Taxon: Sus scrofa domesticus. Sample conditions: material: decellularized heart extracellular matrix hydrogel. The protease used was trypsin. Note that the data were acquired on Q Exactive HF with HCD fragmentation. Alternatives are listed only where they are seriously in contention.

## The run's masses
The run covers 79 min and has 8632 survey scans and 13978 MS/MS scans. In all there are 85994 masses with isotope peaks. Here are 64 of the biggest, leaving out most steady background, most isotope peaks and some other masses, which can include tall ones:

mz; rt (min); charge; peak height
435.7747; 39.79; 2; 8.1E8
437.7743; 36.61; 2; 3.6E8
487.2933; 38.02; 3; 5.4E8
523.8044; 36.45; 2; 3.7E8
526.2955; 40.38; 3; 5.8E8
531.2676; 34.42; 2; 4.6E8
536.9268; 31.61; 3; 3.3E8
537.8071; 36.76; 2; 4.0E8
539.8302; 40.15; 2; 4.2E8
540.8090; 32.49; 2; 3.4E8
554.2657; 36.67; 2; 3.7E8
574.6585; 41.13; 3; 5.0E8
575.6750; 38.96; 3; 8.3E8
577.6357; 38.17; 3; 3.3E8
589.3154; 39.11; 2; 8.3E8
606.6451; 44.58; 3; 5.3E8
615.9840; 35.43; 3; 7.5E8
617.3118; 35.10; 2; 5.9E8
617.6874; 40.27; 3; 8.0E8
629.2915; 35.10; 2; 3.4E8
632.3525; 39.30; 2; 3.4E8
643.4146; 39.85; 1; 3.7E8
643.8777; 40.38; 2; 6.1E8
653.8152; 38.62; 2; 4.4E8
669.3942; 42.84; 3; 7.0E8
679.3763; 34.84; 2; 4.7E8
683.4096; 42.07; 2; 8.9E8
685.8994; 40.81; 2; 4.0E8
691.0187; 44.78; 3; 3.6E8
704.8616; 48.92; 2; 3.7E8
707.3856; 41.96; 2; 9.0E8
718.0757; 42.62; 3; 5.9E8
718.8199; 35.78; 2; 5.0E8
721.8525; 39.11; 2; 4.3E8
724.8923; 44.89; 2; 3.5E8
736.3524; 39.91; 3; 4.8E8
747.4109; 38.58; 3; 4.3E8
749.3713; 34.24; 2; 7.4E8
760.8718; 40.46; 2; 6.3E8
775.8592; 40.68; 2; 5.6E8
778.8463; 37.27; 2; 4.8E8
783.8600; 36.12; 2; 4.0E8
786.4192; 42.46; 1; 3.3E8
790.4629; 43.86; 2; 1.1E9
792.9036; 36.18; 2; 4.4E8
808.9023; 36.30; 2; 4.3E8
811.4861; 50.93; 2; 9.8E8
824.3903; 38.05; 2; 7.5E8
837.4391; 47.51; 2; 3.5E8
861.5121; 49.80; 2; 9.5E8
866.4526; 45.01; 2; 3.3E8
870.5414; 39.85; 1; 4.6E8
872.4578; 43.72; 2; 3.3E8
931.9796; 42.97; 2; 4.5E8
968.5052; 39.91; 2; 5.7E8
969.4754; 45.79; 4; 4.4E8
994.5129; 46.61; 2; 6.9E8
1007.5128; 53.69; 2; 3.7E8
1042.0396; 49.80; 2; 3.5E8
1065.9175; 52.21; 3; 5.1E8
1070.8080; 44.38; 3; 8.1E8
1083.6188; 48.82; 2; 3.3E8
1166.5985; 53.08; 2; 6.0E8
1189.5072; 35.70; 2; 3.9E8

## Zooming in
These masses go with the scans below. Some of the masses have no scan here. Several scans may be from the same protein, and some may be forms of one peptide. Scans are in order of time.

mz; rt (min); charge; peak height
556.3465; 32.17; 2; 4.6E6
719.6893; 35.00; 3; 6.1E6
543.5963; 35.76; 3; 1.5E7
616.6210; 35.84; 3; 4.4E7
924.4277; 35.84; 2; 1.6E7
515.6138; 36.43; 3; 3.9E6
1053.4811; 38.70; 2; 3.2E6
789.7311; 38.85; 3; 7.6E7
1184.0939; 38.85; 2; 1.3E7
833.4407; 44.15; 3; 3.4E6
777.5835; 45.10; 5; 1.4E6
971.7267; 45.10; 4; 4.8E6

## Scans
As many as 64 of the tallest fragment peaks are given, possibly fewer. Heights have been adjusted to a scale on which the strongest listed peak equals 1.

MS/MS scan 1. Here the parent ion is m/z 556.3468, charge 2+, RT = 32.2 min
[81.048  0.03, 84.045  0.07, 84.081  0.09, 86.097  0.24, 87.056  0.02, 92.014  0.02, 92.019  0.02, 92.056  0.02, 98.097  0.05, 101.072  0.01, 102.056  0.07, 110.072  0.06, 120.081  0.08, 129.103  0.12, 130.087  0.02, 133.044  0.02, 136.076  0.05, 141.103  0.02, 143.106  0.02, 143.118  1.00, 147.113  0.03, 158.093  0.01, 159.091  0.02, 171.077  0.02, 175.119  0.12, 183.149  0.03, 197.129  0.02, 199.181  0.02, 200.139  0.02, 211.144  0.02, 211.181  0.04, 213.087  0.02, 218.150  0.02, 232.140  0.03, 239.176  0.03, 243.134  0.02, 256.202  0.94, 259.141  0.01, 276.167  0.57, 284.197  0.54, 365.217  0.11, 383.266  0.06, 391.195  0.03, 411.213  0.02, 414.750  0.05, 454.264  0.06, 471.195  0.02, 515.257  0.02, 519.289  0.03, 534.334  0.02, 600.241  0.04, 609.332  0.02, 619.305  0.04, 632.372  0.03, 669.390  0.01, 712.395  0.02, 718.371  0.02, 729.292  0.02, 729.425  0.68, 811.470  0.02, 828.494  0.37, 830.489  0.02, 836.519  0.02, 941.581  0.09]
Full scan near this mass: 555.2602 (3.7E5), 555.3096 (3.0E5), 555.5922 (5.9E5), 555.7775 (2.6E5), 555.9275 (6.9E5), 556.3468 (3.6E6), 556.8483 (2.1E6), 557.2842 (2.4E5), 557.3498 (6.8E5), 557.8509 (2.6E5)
Best hit: (cam)-IIVPLKDTR [0.80]
Annotated peaks: 143.118 a1, 256.202 a2, 729.425 y6, 276.167 y2, 284.197 b2, 828.494 y7, 86.097 L/I immonium, 175.119 y1, 365.217 y6(2+), 84.081 K-NH3 immonium, 941.581 y8, 454.264 int PLKD, 383.266 b3, 414.750 y7(2+), 183.149 int PL-CO, 519.289 y4, 632.372 y5, 391.195 y3, 811.470 y7-NH3, 836.519 b7, 712.395 y6-NH3, 211.144 int PL, 197.129 int VP, 259.141 y2-NH3, 158.093 y1-NH3

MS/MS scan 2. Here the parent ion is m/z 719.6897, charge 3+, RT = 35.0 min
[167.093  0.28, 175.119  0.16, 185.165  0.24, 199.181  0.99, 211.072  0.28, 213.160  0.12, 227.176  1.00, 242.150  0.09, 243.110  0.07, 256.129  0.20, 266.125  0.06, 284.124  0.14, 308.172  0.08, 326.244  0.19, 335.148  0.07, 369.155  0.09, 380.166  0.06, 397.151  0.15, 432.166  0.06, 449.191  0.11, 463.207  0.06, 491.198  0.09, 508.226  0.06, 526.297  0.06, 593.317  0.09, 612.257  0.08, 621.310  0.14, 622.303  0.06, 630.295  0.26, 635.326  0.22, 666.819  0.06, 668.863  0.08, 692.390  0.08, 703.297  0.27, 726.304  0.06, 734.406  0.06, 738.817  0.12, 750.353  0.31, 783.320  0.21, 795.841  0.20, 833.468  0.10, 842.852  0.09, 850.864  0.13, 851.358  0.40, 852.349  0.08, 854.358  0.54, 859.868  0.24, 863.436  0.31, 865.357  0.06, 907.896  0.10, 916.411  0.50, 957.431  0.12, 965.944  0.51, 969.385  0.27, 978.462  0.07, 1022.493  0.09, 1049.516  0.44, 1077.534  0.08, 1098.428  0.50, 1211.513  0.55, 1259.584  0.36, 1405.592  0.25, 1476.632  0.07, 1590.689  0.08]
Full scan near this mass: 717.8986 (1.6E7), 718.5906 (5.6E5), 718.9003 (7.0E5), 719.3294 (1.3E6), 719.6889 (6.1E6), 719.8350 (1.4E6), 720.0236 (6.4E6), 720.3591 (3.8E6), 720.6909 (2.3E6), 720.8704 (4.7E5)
Best hit: ILVIQNAH(cam)LEDAGNYNC(cam)R [0.90]
Annotated peaks: 227.176 b2, 199.181 a2, 1211.513 y10, 854.358 y7, 965.944 y16(2+), 1098.428 y9, 916.411 y15(2+), 851.358 y14-NH3(2+), 969.385 y8, 703.297 y11(2+), 1405.592 y11, 859.868 y14(2+), 185.165 int LV-CO, 783.320 y6, 795.841 y13(2+), 326.244 b3, 175.119 y1, 850.864 y14-H2O(2+), 213.160 int LV, 957.431 y16-NH3(2+), 738.817 y12(2+), 449.191 y3, 907.896 y15-NH3(2+), 242.150 int IQ, 1022.493 y17(2+), 308.172 int H(cam)L, 612.257 y4, 1476.632 y12, 243.110 int QN, 335.148 y2, 726.304 y5, 432.166 y3-NH3, 380.166 int NAH(cam), 508.226 int QNAH(cam), 266.125 int AH(cam)

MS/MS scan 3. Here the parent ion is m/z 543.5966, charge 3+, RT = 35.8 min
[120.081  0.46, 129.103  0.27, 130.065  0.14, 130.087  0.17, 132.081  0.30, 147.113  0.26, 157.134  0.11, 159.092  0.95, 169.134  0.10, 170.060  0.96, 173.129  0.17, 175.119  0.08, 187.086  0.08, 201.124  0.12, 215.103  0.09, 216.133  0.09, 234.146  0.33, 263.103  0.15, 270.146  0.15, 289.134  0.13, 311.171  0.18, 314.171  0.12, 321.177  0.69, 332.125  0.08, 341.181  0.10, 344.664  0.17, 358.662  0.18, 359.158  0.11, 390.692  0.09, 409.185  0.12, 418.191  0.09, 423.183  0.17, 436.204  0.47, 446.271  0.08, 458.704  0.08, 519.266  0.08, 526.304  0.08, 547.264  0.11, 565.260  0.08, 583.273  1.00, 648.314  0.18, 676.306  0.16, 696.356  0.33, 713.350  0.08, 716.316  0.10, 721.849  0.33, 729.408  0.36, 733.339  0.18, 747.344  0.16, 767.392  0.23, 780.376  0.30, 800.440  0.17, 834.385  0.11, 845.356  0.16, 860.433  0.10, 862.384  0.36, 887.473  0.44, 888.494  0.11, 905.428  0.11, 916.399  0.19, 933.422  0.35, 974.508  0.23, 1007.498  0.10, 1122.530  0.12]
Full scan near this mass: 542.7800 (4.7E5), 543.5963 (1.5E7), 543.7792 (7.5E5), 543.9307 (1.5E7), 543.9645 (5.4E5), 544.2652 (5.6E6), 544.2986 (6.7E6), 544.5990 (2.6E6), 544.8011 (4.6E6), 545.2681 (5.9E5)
Best hit: WFRNEEAIFDSSK [0.99]
Annotated peaks: 583.273 y5, 159.092 W immonium, 321.177 y3, 436.204 y4, 120.081 F immonium, 862.384 b6, 933.422 b7, 721.849 y12(2+), 696.356 y6, 234.146 y2, 129.103 y1-H2O, 147.113 y1, 767.392 y7, 916.399 b7-NH3, 358.662 b5-NH3(2+), 733.339 b5, 648.314 y11(2+), 423.183 b6-NH3(2+), 130.087 y1-NH3, 845.356 b6-NH3, 263.103 int FD, 314.171 int EAI, 905.428 a7, 547.264 int FRNE, 834.385 a6, 716.316 b5-NH3, 216.133 y2-H2O, 418.191 y4-H2O, 458.704 b7-NH3(2+), 565.260 y5-H2O

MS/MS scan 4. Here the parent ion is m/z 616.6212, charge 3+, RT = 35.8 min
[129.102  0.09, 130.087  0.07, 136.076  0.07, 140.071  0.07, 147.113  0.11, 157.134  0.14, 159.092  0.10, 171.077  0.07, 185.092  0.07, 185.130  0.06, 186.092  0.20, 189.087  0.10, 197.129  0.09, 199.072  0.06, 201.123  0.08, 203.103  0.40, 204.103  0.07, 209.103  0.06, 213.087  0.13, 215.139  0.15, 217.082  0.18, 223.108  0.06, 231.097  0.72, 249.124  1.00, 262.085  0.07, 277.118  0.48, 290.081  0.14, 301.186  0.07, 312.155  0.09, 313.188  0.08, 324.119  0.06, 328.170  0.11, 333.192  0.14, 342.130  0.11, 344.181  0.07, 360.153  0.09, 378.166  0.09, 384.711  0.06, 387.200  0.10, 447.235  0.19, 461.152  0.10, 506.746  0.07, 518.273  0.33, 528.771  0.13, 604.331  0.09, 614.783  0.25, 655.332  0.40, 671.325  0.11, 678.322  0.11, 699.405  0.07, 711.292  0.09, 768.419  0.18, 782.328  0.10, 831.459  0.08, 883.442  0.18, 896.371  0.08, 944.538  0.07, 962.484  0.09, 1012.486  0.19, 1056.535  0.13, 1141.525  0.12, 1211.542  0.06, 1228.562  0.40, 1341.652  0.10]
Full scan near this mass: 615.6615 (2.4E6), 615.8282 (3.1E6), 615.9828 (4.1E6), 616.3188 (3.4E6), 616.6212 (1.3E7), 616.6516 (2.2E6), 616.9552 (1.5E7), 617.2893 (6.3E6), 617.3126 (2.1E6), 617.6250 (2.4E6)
Best hit: FETEISEEDIHANWK [0.99]
Annotated peaks: 249.124 a2, 231.097 int ET, 277.118 b2, 203.103 int ET-CO, 1228.562 y10, 655.332 y5, 518.273 y4, 614.783 y10(2+), 447.235 y3, 1012.486 y8, 217.082 int SE, 883.442 y7, 768.419 y6, 333.192 y2, 213.087 int ET-H2O, 1141.525 y9, 671.325 y11(2+), 147.113 y1, 328.170 y5(2+), 461.152 int SEED, 159.092 W immonium, 189.087 int SE-CO, 1341.652 y11, 129.102 y1-H2O, 360.153 b3-H2O, 378.166 b3, 201.123 int IS, 344.181 int TEI, 506.746 y8(2+), 130.087 y1-NH3, 1211.542 y10-NH3, 384.711 y6(2+), 209.103 int HA, 199.072 int SE-H2O

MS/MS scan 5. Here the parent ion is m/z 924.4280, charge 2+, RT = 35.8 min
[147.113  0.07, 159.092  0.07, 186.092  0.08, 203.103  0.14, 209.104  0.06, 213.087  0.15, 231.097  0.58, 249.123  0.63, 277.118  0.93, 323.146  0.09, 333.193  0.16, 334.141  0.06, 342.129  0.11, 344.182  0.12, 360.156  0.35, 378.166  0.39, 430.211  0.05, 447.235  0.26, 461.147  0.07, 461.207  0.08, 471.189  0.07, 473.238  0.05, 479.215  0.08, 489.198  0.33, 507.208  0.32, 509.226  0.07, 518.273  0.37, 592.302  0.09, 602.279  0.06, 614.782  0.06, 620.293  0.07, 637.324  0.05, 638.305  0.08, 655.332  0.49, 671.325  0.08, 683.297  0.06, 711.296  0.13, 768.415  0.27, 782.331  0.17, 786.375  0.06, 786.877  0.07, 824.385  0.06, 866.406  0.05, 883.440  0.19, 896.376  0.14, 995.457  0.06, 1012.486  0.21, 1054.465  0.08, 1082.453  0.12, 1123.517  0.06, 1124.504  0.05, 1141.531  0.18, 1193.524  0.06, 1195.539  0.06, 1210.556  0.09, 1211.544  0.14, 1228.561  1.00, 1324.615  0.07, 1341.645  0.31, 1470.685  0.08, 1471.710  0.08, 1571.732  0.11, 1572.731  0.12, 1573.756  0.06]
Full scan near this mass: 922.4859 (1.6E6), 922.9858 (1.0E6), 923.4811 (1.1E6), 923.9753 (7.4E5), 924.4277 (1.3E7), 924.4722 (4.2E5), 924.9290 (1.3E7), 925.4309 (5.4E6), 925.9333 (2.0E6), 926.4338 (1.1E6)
The same neutral mass as scan 4, in a different charge state and at about the same time. The peaks in common include scan 4's y6, y7, y8, y9, y10, y10(2+), y11 and y11(2+).
Best hit: FETEISEEDIHANWK [0.99]
Annotated peaks: 1228.561 y10, 277.118 b2, 249.123 a2, 231.097 int ET, 655.332 y5, 378.166 b3, 518.273 y4, 360.156 b3-H2O, 489.198 b4-H2O, 507.208 b4, 1341.645 y11, 768.415 y6, 447.235 y3, 1012.486 y8, 883.440 y7, 1141.531 y9, 333.193 y2, 213.087 int ET-H2O, 1211.544 y10-NH3, 203.103 int ET-CO, 1572.731 y13 M+1, 344.182 int TEI, 1571.732 y13, 323.146 int HAN, 592.302 a5, 1210.556 y10-H2O, 1470.685 y12, 638.305 y5-NH3, 671.325 y11(2+), 479.215 a4, 159.092 W immonium, 147.113 y1, 509.226 int HANW, 620.293 b5, 786.877 y13(2+) M+1, 1324.615 y11-NH3, 614.782 y10(2+), 602.279 b5-H2O, 209.104 int HA, 995.457 y8-NH3, 1123.517 y9-H2O, 786.375 y13(2+), 1193.524 b10, 1124.504 y9-NH3, 430.211 y3-NH3

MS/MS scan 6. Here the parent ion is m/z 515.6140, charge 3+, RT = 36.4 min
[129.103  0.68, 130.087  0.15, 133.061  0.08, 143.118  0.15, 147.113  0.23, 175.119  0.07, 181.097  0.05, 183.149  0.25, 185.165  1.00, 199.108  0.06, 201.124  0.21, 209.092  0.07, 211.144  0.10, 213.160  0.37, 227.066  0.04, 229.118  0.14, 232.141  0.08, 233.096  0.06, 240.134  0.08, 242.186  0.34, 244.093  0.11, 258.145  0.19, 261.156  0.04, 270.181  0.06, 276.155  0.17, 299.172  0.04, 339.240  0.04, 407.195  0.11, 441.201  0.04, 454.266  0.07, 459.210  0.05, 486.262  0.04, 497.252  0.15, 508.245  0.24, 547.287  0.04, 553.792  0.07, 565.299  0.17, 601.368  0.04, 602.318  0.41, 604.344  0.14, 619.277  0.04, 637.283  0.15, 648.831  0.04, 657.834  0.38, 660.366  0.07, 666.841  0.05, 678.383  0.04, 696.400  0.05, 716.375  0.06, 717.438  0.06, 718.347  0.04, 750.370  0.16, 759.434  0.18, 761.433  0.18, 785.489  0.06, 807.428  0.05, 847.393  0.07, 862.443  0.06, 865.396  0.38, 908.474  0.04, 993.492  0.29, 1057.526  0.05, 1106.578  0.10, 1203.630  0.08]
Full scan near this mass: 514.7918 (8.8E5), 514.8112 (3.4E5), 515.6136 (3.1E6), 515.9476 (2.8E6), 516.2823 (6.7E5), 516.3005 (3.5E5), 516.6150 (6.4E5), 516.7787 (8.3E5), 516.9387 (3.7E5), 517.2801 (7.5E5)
Best hit: IVEPLKDIETMEK [0.99]
Annotated peaks: 185.165 a2, 129.103 y1-H2O, 602.318 y10(2+), 865.396 y7, 657.834 y11-H2O(2+), 213.160 b2, 242.186 int LK, 993.492 y8, 183.149 int PL-CO, 508.245 y4, 147.113 y1, 201.124 int VE-CO, 258.145 y2-H2O, 276.155 y2, 750.370 y6, 130.087 y1-NH3, 637.283 y5, 497.252 y8(2+), 229.118 int VE, 407.195 y3, 211.144 int PL, 1106.578 y9, 1203.630 y10, 847.393 y7-H2O, 454.266 int PLKD, 553.792 y9(2+), 716.375 y12(2+), 233.096 int TM, 666.841 y11(2+), 459.210 int DIET, 339.240 int PLK, 619.277 y5-H2O

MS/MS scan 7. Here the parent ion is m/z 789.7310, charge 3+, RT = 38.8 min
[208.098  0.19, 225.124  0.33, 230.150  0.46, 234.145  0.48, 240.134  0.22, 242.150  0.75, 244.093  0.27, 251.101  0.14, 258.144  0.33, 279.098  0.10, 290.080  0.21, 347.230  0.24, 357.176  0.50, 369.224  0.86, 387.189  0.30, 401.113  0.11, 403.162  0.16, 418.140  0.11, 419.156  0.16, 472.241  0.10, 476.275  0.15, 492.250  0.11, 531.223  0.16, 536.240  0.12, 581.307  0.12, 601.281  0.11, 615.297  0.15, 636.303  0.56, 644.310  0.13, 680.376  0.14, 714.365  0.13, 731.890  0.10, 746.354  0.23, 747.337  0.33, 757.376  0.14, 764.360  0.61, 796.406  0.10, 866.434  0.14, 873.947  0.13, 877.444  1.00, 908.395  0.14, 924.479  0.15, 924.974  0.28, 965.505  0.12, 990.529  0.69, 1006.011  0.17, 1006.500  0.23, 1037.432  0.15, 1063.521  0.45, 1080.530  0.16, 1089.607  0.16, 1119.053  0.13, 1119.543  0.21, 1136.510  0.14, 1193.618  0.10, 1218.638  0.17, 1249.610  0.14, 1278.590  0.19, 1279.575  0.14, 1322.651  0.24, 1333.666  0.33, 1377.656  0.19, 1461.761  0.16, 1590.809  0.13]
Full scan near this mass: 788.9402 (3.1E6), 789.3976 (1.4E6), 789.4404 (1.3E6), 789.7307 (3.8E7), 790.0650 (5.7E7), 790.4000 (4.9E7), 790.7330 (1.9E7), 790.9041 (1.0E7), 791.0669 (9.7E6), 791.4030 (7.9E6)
Best hit: LQDYTGVEKDEVILQC(cam)EISK [0.99]
Annotated peaks: 877.444 y7, 242.150 b2, 990.529 y8, 764.360 y6, 636.303 y5, 357.176 b3, 234.145 y2, 230.150 int EK-CO, 1063.521 y18(2+), 1333.666 y11, 225.124 b2-NH3, 747.337 y6-NH3, 258.144 int EK, 387.189 int TGVE, 924.974 y16(2+) M+1, 244.093 int QD, 347.230 y3, 746.354 y6-H2O, 240.134 int EK-H2O, 290.080 int C(cam)E, 1377.656 b12, 1278.590 b11, 1006.011 y17(2+), 1218.638 y10, 1089.607 y9, 531.223 int LQC(cam)E, 1461.761 y12, 476.275 y4, 924.479 y16(2+), 866.434 b15(2+), 251.101 int DY-CO, 1590.809 y13, 873.947 y15(2+), 1119.053 y19-NH3(2+), 418.140 int QC(cam)E, 472.241 int VEKD, 279.098 int DY

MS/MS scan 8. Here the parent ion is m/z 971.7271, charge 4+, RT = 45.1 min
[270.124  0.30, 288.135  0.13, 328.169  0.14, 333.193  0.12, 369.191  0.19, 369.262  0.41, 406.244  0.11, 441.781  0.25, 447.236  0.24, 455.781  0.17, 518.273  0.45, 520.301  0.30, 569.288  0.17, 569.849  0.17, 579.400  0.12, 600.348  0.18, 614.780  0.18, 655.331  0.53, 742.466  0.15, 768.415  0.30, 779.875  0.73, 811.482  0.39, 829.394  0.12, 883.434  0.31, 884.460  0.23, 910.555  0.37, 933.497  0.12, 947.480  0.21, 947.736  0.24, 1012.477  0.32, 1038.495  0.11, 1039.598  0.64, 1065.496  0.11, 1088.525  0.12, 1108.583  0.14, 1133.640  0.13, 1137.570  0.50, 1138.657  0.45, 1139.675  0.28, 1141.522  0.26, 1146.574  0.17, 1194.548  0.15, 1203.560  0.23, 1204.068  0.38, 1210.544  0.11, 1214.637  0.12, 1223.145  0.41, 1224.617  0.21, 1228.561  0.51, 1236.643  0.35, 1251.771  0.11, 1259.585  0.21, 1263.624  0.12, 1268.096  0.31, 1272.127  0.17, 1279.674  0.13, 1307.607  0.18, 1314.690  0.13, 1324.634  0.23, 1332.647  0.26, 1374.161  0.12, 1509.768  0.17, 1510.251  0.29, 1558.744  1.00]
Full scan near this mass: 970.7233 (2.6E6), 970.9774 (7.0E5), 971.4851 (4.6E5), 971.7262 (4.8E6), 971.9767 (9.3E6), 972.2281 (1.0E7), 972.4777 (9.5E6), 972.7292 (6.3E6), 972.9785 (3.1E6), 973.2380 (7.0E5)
Against scan 4, this peptide measures about 2036.04 Da heavier. Shared peaks include that scan's y5, y5(2+), y6, y7, y8, y9, y10 and y10(2+).
Best hit: LVRPLYS(ph)VEVIETETARFETEISEEDIHANWK [0.99]
Annotated peaks: 1558.744 b26(2+), 1039.598 b9-H3PO4, 655.331 y5, 1228.561 y10, 1137.570 b9, 1138.657 b10-H3PO4, 518.273 y4, 369.262 b3, 1223.145 b21-H3PO4(2+), 811.482 b7-H3PO4, 1204.068 y20(2+) M+1, 910.555 b8-H3PO4, 1236.643 b10, 1012.477 y8, 1268.096 y21(2+), 883.434 y7, 768.415 y6, 520.301 b9-H3PO4(2+), 1141.522 y9, 447.236 y3, 1324.634 y22(2+), 1203.560 y20(2+), 1259.585 y21-NH3(2+), 614.780 y10(2+), 1272.127 b21(2+), 455.781 b8-H3PO4(2+), 569.288 b9(2+), 1509.768 b26-H3PO4(2+), 742.466 b6, 1194.548 y20-H2O(2+), 328.169 y5(2+), 1279.674 b22-H3PO4(2+), 333.193 y2, 1374.161 y23(2+), 1263.624 b21-NH3(2+), 1088.525 y18(2+), 579.400 b5, 406.244 b7-H3PO4(2+), 1210.544 y10-H2O

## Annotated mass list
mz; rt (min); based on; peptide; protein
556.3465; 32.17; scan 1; (cam)-IIVPLKDTR (uncertain); Titin (A0A8D0P1X1), if the peptide is right
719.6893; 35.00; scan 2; ILVIQNAH(cam)LEDAGNYNC(cam)R; Titin (A0A8D0P1X1)
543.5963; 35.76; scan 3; WFRNEEAIFDSSK; Titin (A0A8D0P1X1)
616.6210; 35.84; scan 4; FETEISEEDIHANWK; Titin (A0A8D0P1X1)
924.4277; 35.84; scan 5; FETEISEEDIHANWK; Titin (A0A8D0P1X1)
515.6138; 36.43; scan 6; IVEPLKDIETMEK; Titin (A0A8D0P1X1)
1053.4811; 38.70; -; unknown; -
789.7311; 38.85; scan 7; LQDYTGVEKDEVILQC(cam)EISK; Titin (A0A8D0P1X1)
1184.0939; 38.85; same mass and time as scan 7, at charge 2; LQDYTGVEKDEVILQC(cam)EISK; Titin (A0A8D0P1X1)
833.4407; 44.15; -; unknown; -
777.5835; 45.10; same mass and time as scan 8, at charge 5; LVRPLYS(ph)VEVIETETARFETEISEEDIHANWK; Titin (A0A8D0P1X1)
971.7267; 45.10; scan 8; LVRPLYS(ph)VEVIETETARFETEISEEDIHANWK; Titin (A0A8D0P1X1)

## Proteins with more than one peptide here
- Scans 2, 3, 4, 5, 6, 7 and 8: 6 peptides of Titin (A0A8D0P1X1). These scans cover residues 5632-5651, 5717-5748, 6126-6143, 6280-6292 and 6344-6356 of its 27034 residues. Scan 1 may belong here too.